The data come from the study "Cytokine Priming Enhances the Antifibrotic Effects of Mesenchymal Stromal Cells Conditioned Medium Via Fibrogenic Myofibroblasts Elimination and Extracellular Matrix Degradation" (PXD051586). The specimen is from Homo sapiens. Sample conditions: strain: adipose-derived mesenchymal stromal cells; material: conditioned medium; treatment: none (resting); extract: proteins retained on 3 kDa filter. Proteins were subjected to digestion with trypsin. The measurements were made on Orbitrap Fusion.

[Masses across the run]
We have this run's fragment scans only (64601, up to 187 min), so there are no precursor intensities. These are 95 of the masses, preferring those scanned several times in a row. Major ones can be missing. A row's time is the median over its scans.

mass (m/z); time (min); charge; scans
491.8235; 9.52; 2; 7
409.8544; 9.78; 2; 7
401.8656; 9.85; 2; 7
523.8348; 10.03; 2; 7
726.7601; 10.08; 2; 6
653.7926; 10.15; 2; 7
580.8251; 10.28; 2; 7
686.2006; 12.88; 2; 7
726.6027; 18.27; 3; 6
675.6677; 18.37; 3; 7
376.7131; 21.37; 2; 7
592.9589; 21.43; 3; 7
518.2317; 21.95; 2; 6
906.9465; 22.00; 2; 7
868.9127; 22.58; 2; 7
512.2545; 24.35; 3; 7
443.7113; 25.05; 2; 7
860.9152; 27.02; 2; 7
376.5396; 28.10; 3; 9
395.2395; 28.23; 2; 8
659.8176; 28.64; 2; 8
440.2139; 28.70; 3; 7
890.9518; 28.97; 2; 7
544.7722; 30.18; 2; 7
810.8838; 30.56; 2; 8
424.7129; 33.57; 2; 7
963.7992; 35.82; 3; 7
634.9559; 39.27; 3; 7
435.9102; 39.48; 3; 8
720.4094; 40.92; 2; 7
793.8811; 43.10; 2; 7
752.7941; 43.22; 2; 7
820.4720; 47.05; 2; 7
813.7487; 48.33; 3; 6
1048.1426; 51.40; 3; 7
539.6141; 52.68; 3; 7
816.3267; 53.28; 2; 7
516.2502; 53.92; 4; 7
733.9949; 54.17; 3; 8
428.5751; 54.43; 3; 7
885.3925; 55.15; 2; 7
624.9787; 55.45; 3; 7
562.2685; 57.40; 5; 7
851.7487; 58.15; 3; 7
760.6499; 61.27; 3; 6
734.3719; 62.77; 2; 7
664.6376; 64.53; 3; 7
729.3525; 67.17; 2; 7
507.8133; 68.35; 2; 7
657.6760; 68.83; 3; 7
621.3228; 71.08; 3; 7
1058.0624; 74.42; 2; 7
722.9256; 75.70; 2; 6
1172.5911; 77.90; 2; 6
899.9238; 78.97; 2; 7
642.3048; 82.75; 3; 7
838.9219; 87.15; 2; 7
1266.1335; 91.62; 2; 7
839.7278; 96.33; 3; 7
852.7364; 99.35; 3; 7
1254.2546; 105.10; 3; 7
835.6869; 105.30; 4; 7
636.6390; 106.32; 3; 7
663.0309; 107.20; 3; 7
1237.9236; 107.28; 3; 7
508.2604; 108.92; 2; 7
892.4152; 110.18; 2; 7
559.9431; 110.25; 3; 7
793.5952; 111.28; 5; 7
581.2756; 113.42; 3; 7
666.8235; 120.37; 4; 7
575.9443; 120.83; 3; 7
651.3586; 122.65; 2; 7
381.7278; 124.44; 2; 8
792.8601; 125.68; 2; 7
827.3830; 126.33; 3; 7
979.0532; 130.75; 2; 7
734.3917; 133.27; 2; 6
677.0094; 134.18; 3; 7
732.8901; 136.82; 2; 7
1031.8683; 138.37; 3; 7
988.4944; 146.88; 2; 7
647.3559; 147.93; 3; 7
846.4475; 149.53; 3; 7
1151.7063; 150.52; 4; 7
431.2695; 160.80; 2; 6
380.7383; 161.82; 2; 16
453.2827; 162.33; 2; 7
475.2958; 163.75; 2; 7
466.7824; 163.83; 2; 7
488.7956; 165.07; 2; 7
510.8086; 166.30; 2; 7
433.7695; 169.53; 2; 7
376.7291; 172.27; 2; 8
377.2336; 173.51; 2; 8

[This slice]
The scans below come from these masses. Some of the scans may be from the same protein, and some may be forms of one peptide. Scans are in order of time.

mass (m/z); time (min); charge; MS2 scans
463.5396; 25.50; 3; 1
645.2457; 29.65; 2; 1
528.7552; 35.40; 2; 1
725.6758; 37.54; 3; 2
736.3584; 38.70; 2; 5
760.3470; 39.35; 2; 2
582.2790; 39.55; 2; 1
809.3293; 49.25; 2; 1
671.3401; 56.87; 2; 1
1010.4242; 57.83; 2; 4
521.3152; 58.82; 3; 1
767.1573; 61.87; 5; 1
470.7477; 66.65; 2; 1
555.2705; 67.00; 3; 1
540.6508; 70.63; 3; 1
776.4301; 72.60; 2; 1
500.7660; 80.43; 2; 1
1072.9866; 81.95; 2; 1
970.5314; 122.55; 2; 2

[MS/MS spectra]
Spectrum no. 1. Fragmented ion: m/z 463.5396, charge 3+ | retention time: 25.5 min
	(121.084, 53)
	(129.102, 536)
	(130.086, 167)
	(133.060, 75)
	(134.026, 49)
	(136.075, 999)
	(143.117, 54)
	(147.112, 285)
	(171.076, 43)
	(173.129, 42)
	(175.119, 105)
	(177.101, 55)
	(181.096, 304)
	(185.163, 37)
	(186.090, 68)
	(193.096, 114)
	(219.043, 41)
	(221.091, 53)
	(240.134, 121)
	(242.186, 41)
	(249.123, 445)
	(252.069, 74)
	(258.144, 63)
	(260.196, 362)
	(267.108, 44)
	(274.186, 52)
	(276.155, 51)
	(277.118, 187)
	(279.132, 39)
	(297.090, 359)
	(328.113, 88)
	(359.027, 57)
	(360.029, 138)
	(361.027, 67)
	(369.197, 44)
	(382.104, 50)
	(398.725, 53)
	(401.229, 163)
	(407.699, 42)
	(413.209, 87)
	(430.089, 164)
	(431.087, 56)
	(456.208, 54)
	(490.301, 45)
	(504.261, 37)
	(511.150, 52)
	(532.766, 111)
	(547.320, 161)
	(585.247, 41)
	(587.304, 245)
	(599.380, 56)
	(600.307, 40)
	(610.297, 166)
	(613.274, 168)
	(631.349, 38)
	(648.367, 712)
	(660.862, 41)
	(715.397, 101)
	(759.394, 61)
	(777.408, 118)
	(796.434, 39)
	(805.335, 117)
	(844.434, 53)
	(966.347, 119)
Top hit: YC[Carboxymethyl]GYEKPDDIK 0.99
Source protein: Bone morphogenetic protein 1 (BMP1, P13497)
Annotation: 136.075 -> immonium Y; 129.102 -> y1-H2O; 260.196 -> y2; 297.090 -> a2; 147.112 -> y1; 587.304 -> y5; 613.274 -> y10++; 130.086 -> y1-NH3; 532.766 -> y9++; 715.397 -> y6; 328.113 -> int PDD; 456.208 -> int KPDD; 844.434 -> y7; 511.150 -> int C[Carboxymethyl]GYE; 382.104 -> b3; 242.186 -> y2-H2O; 504.261 -> y8++

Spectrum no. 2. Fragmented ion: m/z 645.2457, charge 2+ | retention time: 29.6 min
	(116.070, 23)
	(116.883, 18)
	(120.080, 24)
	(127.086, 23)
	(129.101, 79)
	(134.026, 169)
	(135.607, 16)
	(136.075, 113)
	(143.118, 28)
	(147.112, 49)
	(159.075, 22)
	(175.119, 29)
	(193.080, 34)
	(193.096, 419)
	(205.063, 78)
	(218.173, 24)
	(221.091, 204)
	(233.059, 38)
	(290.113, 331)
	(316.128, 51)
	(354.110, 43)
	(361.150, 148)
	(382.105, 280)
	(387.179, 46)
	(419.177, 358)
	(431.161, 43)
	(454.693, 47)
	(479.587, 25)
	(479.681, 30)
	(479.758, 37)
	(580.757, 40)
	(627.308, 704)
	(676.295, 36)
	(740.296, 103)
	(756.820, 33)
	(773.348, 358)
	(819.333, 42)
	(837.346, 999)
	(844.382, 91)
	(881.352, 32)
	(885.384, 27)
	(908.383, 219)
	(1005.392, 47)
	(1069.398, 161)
Top hit: GYC[Carboxymethyl]APGM[Oxidation]EC[Carboxymethyl]VK 0.99
Source protein: Insulin-like growth factor-binding protein 7 (IGFBP7, Q16270)
Annotation: 837.346 -> y7; 193.096 -> a2; 419.177 -> y7++; 773.348 -> y7-CH4SO; 382.105 -> b3; 908.383 -> y8; 221.091 -> b2; 1069.398 -> y9; 136.075 -> immonium Y; 740.296 -> y6; 844.382 -> y8-CH4SO; 129.101 -> y1-H2O; 205.063 -> int GM[Oxidation]; 147.112 -> y1; 454.693 -> y8++; 1005.392 -> y9-CH4SO; 387.179 -> y7-CH4SO++; 431.161 -> int PGM[Oxidation]E; 354.110 -> a3; 819.333 -> y7-H2O; 233.059 -> int C[Carboxymethyl]A; 676.295 -> y6-CH4SO

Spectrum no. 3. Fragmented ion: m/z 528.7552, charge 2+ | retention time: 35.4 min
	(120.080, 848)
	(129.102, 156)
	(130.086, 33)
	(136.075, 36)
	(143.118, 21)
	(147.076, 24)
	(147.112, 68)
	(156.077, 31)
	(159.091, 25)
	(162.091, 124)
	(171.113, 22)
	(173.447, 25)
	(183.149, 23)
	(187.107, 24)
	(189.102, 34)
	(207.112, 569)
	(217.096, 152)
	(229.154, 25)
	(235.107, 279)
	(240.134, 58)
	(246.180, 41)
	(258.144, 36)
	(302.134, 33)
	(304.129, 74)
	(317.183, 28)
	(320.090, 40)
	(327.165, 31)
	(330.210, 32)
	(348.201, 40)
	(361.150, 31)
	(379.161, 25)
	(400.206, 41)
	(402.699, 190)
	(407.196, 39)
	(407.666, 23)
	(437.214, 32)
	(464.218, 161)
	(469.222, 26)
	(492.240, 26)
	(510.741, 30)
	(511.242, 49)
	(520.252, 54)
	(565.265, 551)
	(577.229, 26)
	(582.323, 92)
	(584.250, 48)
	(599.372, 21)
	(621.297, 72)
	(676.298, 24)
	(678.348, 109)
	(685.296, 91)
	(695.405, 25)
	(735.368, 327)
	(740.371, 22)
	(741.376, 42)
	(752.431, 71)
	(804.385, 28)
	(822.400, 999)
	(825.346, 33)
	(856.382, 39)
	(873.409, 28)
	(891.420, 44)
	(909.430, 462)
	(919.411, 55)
Top hit: FSSGITGC[Carboxymethyl]VK 0.99
Source protein: Basement membrane-specific heparan sulfate proteoglycan core protein (HSPG2, P98160)
Annotation: 822.400 -> y8; 120.080 -> immonium F; 207.112 -> a2; 565.265 -> y5; 909.430 -> y9; 735.368 -> y7; 235.107 -> b2; 402.699 -> y8-H2O++; 464.218 -> y4; 129.102 -> y1-H2O; 217.096 -> b2-H2O; 678.348 -> y6; 304.129 -> b3-H2O; 147.112 -> y1; 240.134 -> int SGI-H2O; 891.420 -> y9-H2O; 246.180 -> y2; 320.090 -> int TGC[Carboxymethyl]; 407.196 -> y3; 258.144 -> int SGI; 130.086 -> y1-NH3; 361.150 -> b4-H2O; 804.385 -> y8-H2O; 492.240 -> b5; 379.161 -> b4; 229.154 -> y2-NH3; 171.113 -> int GI; 143.118 -> int GI-CO

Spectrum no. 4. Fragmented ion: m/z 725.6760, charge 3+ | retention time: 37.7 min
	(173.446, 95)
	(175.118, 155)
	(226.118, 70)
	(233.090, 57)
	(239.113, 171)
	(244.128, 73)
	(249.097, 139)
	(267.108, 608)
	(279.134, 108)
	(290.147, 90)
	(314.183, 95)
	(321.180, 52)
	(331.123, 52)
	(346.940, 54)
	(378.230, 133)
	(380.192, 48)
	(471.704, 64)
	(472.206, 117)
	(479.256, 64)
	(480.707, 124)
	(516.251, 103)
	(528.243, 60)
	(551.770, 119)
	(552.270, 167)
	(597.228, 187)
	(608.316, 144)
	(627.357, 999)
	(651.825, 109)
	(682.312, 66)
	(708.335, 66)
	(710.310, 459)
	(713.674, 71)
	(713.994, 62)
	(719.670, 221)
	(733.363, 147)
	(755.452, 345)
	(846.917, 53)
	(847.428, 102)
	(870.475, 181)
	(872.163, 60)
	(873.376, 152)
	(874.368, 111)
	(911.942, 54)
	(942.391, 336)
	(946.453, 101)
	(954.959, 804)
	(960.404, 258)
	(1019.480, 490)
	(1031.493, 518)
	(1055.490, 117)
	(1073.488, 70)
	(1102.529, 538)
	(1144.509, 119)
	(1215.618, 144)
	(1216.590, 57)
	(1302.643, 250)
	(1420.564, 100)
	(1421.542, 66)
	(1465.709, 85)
Top hit: HESENLYSIAC[Carboxymethyl]DKPQQVR 0.99
Source protein: Collagen alpha-2(VI) chain (COL6A2, P12110)
Annotation: 627.357 -> y5; 954.959 -> y16++; 267.108 -> b2; 1102.529 -> y9; 1031.493 -> y8; 1019.480 -> y17++; 710.310 -> b6; 755.452 -> y6; 942.391 -> b8-H2O; 960.404 -> b8; 1302.643 -> y11; 719.670 -> prec-H2O+++; 597.228 -> b5; 870.475 -> y7; 239.113 -> a2; 175.118 -> y1; 873.376 -> b7; 733.363 -> y12++; 608.316 -> y10++; 1215.618 -> y10; 249.097 -> b2-H2O; 378.230 -> y6++; 480.707 -> b8++; 551.770 -> y9++; 1055.490 -> b9-H2O; 651.825 -> y11++; 516.251 -> y8++; 946.453 -> y16-NH3++; 1420.564 -> b12; 314.183 -> y5++; 1465.709 -> y12; 244.128 -> int DK; 1073.488 -> b9; 226.118 -> int PQ; 682.312 -> a6; 471.704 -> b8-H2O++; 528.243 -> b9-H2O++; 233.090 -> b4-H2O++; 846.917 -> y14++; 331.123 -> int SEN

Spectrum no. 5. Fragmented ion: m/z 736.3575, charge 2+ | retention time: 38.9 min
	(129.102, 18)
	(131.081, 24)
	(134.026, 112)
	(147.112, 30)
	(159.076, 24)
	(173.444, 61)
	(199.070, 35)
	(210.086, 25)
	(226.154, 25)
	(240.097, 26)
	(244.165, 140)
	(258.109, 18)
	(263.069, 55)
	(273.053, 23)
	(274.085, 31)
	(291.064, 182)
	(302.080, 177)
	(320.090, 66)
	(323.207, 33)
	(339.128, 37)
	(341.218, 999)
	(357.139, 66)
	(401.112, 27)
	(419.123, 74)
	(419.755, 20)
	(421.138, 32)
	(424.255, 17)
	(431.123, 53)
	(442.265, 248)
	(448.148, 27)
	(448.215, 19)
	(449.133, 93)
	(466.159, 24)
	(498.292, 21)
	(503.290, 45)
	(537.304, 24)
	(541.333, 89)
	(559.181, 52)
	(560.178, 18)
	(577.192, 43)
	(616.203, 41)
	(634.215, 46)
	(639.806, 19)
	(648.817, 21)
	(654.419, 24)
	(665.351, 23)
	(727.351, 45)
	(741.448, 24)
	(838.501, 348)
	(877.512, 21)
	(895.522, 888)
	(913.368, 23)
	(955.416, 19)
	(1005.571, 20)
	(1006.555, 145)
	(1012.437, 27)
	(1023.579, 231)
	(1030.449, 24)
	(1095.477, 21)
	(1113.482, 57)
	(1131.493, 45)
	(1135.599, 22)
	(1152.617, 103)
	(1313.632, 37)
Top hit: GTC[Carboxymethyl]EQGPSIVTPPK 0.99
Source protein: Insulin-like growth factor-binding protein 7 (IGFBP7, Q16270)
Annotation: 341.218 -> y3; 895.522 -> y9; 838.501 -> y8; 442.265 -> y4; 1023.579 -> y10; 291.064 -> int C[Carboxymethyl]E; 302.080 -> b3-H2O; 1006.555 -> y10-NH3; 244.165 -> y2; 1152.617 -> y11; 449.133 -> b4; 541.333 -> y5; 419.123 -> int C[Carboxymethyl]EQ; 320.090 -> b3; 1113.482 -> b11-H2O; 263.069 -> int TC[Carboxymethyl]; 431.123 -> b4-H2O; 559.181 -> b5-H2O; 634.215 -> b6; 727.351 -> prec-H2O++; 503.290 -> y10-H2O++; 1131.493 -> b11; 577.192 -> b5; 616.203 -> b6-H2O; 1313.632 -> y12; 323.207 -> y3-H2O; 421.138 -> a4; 147.112 -> y1; 401.112 -> int C[Carboxymethyl]EQ-H2O; 1012.437 -> b10-H2O; 240.097 -> int EQ-H2O; 226.154 -> y2-H2O; 654.419 -> y6; 159.076 -> b2; 131.081 -> a2; 741.448 -> y7; 1030.449 -> b10; 273.053 -> int C[Carboxymethyl]E-H2O; 913.368 -> b9-H2O; 1135.599 -> y11-NH3; 877.512 -> y9-H2O; 498.292 -> int PSIVT; 419.755 -> y8++; 1005.571 -> y10-H2O; 129.102 -> y1-H2O; 258.109 -> int EQ; 424.255 -> y4-H2O

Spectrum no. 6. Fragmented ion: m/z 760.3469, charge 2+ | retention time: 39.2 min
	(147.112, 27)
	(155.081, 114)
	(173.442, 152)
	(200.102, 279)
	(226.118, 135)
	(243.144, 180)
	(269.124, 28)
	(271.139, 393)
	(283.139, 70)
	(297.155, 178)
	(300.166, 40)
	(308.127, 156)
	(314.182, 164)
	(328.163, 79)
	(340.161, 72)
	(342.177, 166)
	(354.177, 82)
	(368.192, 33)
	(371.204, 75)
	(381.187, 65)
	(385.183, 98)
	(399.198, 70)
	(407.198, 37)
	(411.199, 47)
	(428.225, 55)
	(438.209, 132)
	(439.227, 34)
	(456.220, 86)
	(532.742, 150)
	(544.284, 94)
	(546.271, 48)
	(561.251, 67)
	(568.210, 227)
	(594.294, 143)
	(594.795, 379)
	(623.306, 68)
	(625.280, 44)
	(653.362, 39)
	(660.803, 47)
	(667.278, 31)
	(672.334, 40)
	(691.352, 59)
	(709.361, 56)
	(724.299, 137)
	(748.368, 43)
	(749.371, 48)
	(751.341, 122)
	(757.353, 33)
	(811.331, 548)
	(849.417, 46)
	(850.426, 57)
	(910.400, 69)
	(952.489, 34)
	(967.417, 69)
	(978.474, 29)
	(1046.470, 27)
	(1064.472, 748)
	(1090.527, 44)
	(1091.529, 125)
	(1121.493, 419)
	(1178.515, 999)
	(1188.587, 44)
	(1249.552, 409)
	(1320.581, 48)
Top hit: AGAAAGGPGVSGVC[Carboxymethyl]VC[Carboxymethyl]K 0.99
Source protein: Insulin-like growth factor-binding protein 7 (IGFBP7, Q16270)
Annotation: 1178.515 -> y12; 1064.472 -> y10; 811.331 -> y7; 1121.493 -> y11; 1249.552 -> y13; 271.139 -> b4; 200.102 -> b3; 568.210 -> y4; 243.144 -> a4; 342.177 -> b5; 314.182 -> a5; 308.127 -> y2; 532.742 -> y10++; 724.299 -> y6; 438.209 -> b7-H2O; 751.341 -> prec-H2O++; 155.081 -> int GP; 456.220 -> b7; 371.204 -> a6; 399.198 -> b6; 283.139 -> int AGGP; 910.400 -> y8; 967.417 -> y9; 561.251 -> y11++; 381.187 -> b6-H2O; 691.352 -> b10-H2O; 709.361 -> b10; 428.225 -> a7; 1320.581 -> y14; 660.803 -> y14++; 625.280 -> y13++; 407.198 -> y3; 952.489 -> b13; 667.278 -> y5; 269.124 -> int GGPG; 147.112 -> y1; 1046.470 -> y10-H2O

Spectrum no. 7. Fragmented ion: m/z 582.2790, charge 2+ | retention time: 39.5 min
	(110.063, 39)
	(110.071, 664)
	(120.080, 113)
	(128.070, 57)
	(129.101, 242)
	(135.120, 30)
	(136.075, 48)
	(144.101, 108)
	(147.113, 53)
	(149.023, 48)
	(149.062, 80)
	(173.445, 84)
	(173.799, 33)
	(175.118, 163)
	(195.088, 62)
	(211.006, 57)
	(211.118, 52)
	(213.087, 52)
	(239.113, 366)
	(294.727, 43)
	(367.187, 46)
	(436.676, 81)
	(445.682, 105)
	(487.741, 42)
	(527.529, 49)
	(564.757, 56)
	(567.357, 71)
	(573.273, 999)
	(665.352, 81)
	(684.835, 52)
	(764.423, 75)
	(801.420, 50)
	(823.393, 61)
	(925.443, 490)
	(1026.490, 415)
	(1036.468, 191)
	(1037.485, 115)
Top hit: HTC[Carboxymethyl]VTFLER 0.55; alternatively HTC[Carboxymethyl]VTFIER 0.40
I/L variants: identical fragment masses.
Source protein: Bone morphogenetic protein 1 (BMP1, P13497) (or a close relative)
Annotation (best match): 573.273 -> prec-H2O++; 110.071 -> immonium H; 925.443 -> y7; 1026.490 -> y8; 239.113 -> b2; 175.118 -> y1; 120.080 -> immonium F; 665.352 -> y5; 764.423 -> y6; 211.118 -> a2

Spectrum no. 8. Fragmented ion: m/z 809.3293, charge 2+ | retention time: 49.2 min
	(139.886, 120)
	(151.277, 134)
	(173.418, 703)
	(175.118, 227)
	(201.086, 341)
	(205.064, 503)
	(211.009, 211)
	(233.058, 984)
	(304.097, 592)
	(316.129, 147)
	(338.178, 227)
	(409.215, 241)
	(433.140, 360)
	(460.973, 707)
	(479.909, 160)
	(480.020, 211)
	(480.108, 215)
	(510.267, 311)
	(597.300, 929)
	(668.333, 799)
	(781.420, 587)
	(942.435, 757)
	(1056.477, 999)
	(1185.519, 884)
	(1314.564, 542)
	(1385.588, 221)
Top hit: C[Carboxymethyl]AAEENC[Carboxymethyl]LASTAYR 0.99
Source protein: Protein-lysine 6-oxidase (LOX, P28300)
Annotation: 1056.477 -> y9; 233.058 -> b2; 597.300 -> y5; 1185.519 -> y10; 668.333 -> y6; 942.435 -> y8; 304.097 -> b3; 781.420 -> y7; 1314.564 -> y11; 205.064 -> a2; 433.140 -> b4; 201.086 -> int AE; 510.267 -> y4; 409.215 -> y3; 175.118 -> y1; 338.178 -> y2; 1385.588 -> y12

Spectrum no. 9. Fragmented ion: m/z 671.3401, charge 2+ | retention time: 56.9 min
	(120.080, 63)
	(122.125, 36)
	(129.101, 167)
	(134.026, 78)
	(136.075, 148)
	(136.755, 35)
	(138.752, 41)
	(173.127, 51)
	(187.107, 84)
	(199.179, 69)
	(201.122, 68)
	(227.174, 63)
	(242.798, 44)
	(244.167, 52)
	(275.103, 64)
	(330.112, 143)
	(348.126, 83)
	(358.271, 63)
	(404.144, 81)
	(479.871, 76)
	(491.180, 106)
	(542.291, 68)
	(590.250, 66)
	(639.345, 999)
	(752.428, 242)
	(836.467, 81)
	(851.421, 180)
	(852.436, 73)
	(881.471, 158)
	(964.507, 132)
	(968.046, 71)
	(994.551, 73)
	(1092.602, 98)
Top hit: VSC[Carboxymethyl]LEIPGPSGPK 0.99
Source protein: Collagen alpha-2(VI) chain (COL6A2, P12110)
Annotation: 639.345 -> y7; 752.428 -> y8; 129.101 -> y1-H2O; 881.471 -> y9; 330.112 -> b3-H2O; 491.180 -> int SC[Carboxymethyl]LE; 187.107 -> b2; 994.551 -> y10; 542.291 -> y6; 590.250 -> b5; 244.167 -> y2

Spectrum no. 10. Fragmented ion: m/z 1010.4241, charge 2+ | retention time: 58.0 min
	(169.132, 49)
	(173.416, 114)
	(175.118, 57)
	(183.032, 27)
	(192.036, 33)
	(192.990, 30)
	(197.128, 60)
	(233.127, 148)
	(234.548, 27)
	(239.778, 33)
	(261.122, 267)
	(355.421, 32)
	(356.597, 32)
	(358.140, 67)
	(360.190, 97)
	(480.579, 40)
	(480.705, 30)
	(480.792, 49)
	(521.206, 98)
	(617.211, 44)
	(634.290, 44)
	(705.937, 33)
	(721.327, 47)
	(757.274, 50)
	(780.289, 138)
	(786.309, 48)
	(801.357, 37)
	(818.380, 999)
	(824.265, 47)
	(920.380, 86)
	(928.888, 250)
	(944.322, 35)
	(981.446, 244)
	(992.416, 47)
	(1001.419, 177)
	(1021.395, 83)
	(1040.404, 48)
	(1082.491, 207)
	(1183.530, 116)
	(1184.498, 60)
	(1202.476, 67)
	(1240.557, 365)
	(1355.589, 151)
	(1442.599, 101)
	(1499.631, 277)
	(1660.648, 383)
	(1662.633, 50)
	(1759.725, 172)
Top hit: YPVC[Carboxymethyl]GSDGTTYPSGC[Carboxymethyl]QLR 0.99
Source protein: Insulin-like growth factor-binding protein 7 (IGFBP7, Q16270)
Annotation: 818.380 -> y7; 1660.648 -> y15; 1240.557 -> y11; 1499.631 -> y14; 261.122 -> b2; 928.888 -> y17++; 981.446 -> y8; 1082.491 -> y9; 1001.419 -> prec-H2O++; 1759.725 -> y16; 1355.589 -> y12; 233.127 -> a2; 780.289 -> b7; 1183.530 -> y10; 1442.599 -> y13; 521.206 -> b4; 360.190 -> b3; 920.380 -> y17-NH3++; 1021.395 -> b10-H2O; 358.140 -> int PVC[Carboxymethyl]; 1202.476 -> b11; 197.128 -> int PV; 175.118 -> y1; 169.132 -> int PV-CO; 721.327 -> y6; 634.290 -> y5; 801.357 -> y7-NH3

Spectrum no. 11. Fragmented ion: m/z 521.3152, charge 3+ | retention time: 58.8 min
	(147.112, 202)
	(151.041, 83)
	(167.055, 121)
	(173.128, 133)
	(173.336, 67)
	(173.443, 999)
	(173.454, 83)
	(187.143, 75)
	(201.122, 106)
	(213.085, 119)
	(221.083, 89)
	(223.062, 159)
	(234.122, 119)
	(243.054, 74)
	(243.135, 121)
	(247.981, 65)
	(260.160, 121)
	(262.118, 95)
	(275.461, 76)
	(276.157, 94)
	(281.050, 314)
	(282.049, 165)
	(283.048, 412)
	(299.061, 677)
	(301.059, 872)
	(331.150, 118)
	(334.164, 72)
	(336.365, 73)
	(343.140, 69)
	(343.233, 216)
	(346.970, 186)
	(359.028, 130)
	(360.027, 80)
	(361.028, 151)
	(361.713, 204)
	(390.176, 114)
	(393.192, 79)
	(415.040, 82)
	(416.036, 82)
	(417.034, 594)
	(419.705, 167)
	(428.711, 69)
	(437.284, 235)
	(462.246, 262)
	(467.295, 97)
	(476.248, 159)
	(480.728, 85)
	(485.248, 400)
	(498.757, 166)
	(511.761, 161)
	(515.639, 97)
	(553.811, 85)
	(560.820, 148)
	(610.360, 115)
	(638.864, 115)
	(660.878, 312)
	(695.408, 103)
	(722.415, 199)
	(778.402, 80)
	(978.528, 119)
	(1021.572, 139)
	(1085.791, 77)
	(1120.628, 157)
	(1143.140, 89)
Top hit: KITVVDALHEIPVK 0.99
Source protein: Insulin-like growth factor-binding protein 7 (IGFBP7, Q16270)
Annotation: 660.878 -> y12++; 343.233 -> b3; 361.713 -> y6++; 147.112 -> y1; 722.415 -> y6; 1120.628 -> y10; 560.820 -> y10++; 1021.572 -> y9; 610.360 -> b11++; 515.639 -> prec-NH3+++; 553.811 -> b10++

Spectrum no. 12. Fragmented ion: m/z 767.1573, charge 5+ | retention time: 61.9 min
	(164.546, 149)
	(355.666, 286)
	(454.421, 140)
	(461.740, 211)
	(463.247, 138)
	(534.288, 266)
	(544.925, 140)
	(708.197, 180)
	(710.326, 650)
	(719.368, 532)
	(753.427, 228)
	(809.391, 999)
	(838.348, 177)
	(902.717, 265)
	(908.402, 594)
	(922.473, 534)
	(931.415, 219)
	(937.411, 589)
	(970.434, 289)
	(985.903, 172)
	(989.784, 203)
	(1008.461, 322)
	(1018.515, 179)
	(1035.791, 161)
Top hit: HEVTGWVLVSPLSKEDAGEYEC[Carboxymethyl]HASNSQGQASASAK selected as M+1 0.90
Source protein: Insulin-like growth factor-binding protein 7 (IGFBP7, Q16270)
Annotation: 809.391 -> b7; 710.326 -> b6; 908.402 -> y26+++; 937.411 -> y27+++; 922.473 -> b8; 719.368 -> y8; 970.434 -> y28+++; 355.666 -> b6++; 534.288 -> y6; 461.740 -> b8++; 838.348 -> y24+++; 463.247 -> y5

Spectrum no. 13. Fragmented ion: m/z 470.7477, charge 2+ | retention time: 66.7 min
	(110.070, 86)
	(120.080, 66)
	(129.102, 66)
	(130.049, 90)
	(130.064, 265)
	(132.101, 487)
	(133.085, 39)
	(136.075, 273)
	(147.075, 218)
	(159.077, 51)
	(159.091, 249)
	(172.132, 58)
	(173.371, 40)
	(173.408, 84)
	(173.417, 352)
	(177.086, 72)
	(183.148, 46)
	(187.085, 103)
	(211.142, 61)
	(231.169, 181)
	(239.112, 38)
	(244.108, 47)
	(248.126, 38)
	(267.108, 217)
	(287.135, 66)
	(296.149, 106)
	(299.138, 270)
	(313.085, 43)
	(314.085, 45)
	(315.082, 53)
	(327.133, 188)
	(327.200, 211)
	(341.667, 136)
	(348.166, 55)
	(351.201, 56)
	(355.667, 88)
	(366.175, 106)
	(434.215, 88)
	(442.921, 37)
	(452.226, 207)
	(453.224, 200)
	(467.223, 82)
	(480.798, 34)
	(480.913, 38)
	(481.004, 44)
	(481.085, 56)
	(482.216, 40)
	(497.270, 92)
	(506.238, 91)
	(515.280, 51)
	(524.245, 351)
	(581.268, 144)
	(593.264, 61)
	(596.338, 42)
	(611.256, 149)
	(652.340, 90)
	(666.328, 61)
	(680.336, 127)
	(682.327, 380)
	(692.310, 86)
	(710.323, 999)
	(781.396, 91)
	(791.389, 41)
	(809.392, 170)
Top hit: HEVTGWVL 0.99
Source protein: Insulin-like growth factor-binding protein 7 (IGFBP7, Q16270)
Annotation: 710.323 -> b6; 132.101 -> y1; 682.327 -> a6; 524.245 -> b5; 159.091 -> immonium W; 267.108 -> b2; 231.169 -> y2; 809.392 -> b7; 366.175 -> b3; 781.396 -> a7; 506.238 -> b5-H2O; 355.667 -> b6++; 692.310 -> b6-H2O; 110.070 -> immonium H; 467.223 -> b4; 348.166 -> b3-H2O; 239.112 -> a2

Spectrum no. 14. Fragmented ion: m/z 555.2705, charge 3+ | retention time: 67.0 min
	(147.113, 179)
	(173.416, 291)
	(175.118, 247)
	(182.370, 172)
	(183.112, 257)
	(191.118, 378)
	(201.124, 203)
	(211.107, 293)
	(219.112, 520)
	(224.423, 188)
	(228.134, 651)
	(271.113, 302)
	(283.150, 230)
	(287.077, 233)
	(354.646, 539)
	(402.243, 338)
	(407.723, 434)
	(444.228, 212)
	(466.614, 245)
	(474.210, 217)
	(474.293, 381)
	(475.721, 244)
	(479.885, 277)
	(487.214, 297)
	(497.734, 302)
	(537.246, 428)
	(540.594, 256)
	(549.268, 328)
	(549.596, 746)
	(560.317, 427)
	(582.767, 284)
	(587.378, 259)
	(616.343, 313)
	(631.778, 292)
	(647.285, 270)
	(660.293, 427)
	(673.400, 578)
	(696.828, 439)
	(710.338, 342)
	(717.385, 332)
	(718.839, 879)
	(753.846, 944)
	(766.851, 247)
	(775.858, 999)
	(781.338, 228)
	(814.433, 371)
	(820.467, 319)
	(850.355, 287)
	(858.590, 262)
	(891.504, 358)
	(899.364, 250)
Top hit: LNVEVDAAPTVDLNR with a calcium ion in place of two protons (+37.947 Da) (unlocalised) 0.90
Annotation: 775.858 -> y14++; 718.839 -> y13++; 549.596 -> prec-NH3+++; 228.134 -> b2; 407.723 -> y7++; 660.293 -> y12-H2O++; 814.433 -> y7; 710.338 -> y13-NH3++; 402.243 -> y3; 717.385 -> y6; 549.268 -> prec-H2O+++; 616.343 -> y5; 211.107 -> b2-NH3; 850.355 -> b8; 766.851 -> y14-H2O++; 175.118 -> y1

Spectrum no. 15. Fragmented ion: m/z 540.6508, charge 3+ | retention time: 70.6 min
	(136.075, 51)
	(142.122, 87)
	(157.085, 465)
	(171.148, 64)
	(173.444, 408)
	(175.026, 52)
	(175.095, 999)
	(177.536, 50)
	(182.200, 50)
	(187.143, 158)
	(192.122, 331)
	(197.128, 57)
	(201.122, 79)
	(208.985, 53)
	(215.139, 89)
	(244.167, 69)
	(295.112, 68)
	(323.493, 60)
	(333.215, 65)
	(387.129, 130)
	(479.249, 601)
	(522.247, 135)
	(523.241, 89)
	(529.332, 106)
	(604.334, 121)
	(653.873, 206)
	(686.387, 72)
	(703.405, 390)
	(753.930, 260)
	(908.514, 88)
Top hit: ITVVDALHEIPVK[Carboxymethyl]K 0.60; alternatively ITVVDALHEIPVKK[Carboxymethyl] 0.15
Too few site-determining ions to place the modification firmly.
Source protein: Insulin-like growth factor-binding protein 7 (IGFBP7, Q16270), if the peptide is right
Annotation (best match): 703.405 -> y12++; 753.930 -> y13++; 653.873 -> y11++; 187.143 -> a2; 604.334 -> y10++; 529.332 -> y4; 215.139 -> b2; 908.514 -> y7; 333.215 -> y2; 197.128 -> b2-H2O

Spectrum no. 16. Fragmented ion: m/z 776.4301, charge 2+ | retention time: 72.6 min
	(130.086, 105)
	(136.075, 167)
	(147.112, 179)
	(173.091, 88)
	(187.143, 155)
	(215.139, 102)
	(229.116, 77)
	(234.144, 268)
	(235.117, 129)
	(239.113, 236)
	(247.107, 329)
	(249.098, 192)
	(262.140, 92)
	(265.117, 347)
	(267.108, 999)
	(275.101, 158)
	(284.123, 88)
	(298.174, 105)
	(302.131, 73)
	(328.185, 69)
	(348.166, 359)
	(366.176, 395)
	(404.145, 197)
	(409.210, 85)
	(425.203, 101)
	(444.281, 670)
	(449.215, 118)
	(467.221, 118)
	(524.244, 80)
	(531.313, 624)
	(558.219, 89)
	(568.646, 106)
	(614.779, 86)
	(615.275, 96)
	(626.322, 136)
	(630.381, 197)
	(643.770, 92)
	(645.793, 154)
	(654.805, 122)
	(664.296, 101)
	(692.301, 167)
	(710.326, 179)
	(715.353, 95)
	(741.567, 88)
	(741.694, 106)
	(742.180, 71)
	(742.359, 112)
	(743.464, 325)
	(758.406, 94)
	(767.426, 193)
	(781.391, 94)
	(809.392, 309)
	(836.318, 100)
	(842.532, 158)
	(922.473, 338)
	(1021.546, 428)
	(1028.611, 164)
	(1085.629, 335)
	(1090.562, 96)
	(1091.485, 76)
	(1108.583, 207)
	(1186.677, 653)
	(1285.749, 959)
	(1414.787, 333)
Compared with scan 13, this peptide measures about 611.36 Da heavier. Shared peaks include that scan's b2, b3, b4, b5, b6 and b7. Shifted by that mass: scan 13's y1 to 743.464 (y7 here), y2 to 842.532 (y8 here).
Top hit: HEVTGWVLVSPLSK 0.99
Source protein: Insulin-like growth factor-binding protein 7 (IGFBP7, Q16270)
Annotation: 267.108 -> b2; 1285.749 -> y12; 444.281 -> y4; 1186.677 -> y11; 531.313 -> y5; 1021.546 -> b9; 366.176 -> b3; 348.166 -> b3-H2O; 922.473 -> b8; 1085.629 -> y10; 1414.787 -> y13; 743.464 -> y7; 809.392 -> b7; 234.144 -> y2; 239.113 -> a2; 1108.583 -> b10; 630.381 -> y6; 767.426 -> prec-H2O++; 249.098 -> b2-H2O; 147.112 -> y1; 710.326 -> b6; 1028.611 -> y9; 842.532 -> y8; 449.215 -> b4-H2O; 467.221 -> b4; 298.174 -> int SPL; 130.086 -> y1-NH3; 1090.562 -> b10-H2O; 524.244 -> b5; 229.116 -> int EV

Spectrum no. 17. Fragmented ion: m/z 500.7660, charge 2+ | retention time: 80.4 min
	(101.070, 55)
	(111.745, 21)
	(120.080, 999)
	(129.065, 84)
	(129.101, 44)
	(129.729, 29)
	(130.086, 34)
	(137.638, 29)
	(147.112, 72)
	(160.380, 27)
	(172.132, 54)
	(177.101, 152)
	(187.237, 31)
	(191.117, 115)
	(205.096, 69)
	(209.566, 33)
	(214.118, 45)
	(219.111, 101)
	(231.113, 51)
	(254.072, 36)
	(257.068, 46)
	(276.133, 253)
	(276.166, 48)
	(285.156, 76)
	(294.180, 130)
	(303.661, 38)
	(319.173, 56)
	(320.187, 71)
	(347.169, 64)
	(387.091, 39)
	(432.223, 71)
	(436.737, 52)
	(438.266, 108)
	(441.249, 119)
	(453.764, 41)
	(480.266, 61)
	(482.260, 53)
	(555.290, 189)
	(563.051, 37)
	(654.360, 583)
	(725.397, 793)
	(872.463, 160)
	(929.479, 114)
Top hit: AGFAVNFFK 0.99
Source protein: Bone morphogenetic protein 1 (BMP1, P13497)
Annotation: 120.080 -> immonium F; 725.397 -> y6; 654.360 -> y5; 276.133 -> b3; 555.290 -> y4; 872.463 -> y7; 177.101 -> int GF-CO; 294.180 -> y2; 441.249 -> y3; 191.117 -> int FA-CO; 929.479 -> y8; 219.111 -> int FA; 129.065 -> b2; 285.156 -> int AVN; 147.112 -> y1; 432.223 -> int FAVN; 205.096 -> int GF; 347.169 -> b4; 319.173 -> y5-NH3++; 101.070 -> a2; 436.737 -> y7++; 214.118 -> int VN; 129.101 -> y1-H2O; 130.086 -> y1-NH3

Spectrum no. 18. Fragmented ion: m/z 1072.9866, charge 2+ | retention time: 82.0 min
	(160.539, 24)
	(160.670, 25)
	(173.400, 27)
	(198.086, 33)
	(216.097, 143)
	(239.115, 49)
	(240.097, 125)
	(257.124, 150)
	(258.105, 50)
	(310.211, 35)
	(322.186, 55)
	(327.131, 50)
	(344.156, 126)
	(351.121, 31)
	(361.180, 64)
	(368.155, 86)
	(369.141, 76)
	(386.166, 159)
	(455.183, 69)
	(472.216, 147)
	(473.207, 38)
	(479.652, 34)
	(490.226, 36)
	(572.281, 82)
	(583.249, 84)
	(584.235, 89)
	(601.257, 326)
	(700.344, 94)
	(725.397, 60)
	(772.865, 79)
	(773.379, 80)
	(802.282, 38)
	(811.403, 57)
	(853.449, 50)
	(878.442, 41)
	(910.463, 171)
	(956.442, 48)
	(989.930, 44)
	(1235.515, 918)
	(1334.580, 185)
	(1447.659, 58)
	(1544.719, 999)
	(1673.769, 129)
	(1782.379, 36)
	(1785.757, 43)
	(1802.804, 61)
Top hit: SQQQEPLVC[Carboxymethyl]PNYQSYFR 0.99
Annotation: 1544.719 -> y12; 1235.515 -> y9; 601.257 -> b5; 1334.580 -> y10; 910.463 -> b8; 386.166 -> int QQE; 257.124 -> int QQ; 472.216 -> b4; 216.097 -> b2; 1673.769 -> y13; 344.156 -> b3; 700.344 -> y5; 584.235 -> b5-NH3; 368.155 -> int QQE-H2O; 583.249 -> b5-H2O; 572.281 -> y4; 772.865 -> y12++; 455.183 -> b4-NH3; 1447.659 -> y11; 811.403 -> b7; 322.186 -> y2; 327.131 -> b3-NH3; 956.442 -> y15-H2O++; 310.211 -> int PLV; 198.086 -> b2-H2O

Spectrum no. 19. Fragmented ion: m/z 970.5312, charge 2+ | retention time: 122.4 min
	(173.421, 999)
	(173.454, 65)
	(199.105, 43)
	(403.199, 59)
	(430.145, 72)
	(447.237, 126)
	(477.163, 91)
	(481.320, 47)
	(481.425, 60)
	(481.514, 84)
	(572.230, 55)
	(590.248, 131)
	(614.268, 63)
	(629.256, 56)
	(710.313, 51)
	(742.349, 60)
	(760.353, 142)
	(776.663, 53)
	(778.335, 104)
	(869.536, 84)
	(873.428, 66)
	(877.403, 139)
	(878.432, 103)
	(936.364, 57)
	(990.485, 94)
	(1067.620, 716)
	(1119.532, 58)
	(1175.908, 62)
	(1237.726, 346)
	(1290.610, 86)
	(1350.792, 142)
Top hit: LSC[Carboxymethyl]EVIGIPTPVLIWNK 0.90
Source protein: Insulin-like growth factor-binding protein 7 (IGFBP7, Q16270)
Annotation: 1067.620 -> y9; 1237.726 -> y11; 1350.792 -> y12; 760.353 -> b7; 590.248 -> b5; 447.237 -> y3; 477.163 -> int SC[Carboxymethyl]EV; 869.536 -> y7; 873.428 -> b8; 742.349 -> b7-H2O; 572.230 -> b5-H2O; 199.105 -> int PT

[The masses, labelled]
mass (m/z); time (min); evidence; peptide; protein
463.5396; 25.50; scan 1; YC[Carboxymethyl]GYEKPDDIK; BMP1
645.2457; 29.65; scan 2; GYC[Carboxymethyl]APGM[Oxidation]EC[Carboxymethyl]VK; IGFBP7
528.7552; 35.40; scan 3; FSSGITGC[Carboxymethyl]VK; HSPG2
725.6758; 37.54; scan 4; HESENLYSIAC[Carboxymethyl]DKPQQVR; COL6A2
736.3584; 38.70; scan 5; GTC[Carboxymethyl]EQGPSIVTPPK; IGFBP7
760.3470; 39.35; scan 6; AGAAAGGPGVSGVC[Carboxymethyl]VC[Carboxymethyl]K; IGFBP7
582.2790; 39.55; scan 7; HTC[Carboxymethyl]VTFLER (I or L uncertain); BMP1 (or a close relative)
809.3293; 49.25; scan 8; C[Carboxymethyl]AAEENC[Carboxymethyl]LASTAYR; LOX
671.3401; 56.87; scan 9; VSC[Carboxymethyl]LEIPGPSGPK; COL6A2
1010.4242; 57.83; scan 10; YPVC[Carboxymethyl]GSDGTTYPSGC[Carboxymethyl]QLR; IGFBP7
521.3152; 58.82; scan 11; KITVVDALHEIPVK; IGFBP7
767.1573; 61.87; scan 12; HEVTGWVLVSPLSKEDAGEYEC[Carboxymethyl]HASNSQGQASASAK selected as M+1; IGFBP7
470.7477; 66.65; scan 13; HEVTGWVL; IGFBP7
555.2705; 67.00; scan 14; LNVEVDAAPTVDLNR and a calcium ion in place of two protons (+37.947 Da), position not fixed by the fragments; -
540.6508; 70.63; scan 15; ITVVDALHEIPVK[Carboxymethyl]K (uncertain); IGFBP7, if the peptide is right
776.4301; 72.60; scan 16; HEVTGWVLVSPLSK; IGFBP7
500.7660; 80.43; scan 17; AGFAVNFFK; BMP1
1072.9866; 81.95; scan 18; SQQQEPLVC[Carboxymethyl]PNYQSYFR; -
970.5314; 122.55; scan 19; LSC[Carboxymethyl]EVIGIPTPVLIWNK; IGFBP7

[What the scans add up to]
- Scans 1, 7 and 17: 3 peptides of Bone morphogenetic protein 1 (BMP1, P13497). These scans cover residues 161-169, 509-519 and 538-546 of its 986 residues. 1 of the peptides could also come from a close relative.
- Scans 2, 5, 6, 10, 11, 12, 13, 16 and 19: 9 peptides of Insulin-like growth factor-binding protein 7 (IGFBP7, Q16270). These scans cover residues 79-89, 98-114, 117-134, 154-167, 179-195 and 227-275 of its 282 residues. Scan 15 may belong here too.
- Scans 4 and 9: 2 peptides of Collagen alpha-2(VI) chain (COL6A2, P12110). These scans cover residues 249-261 and 767-784 of its 1019 residues.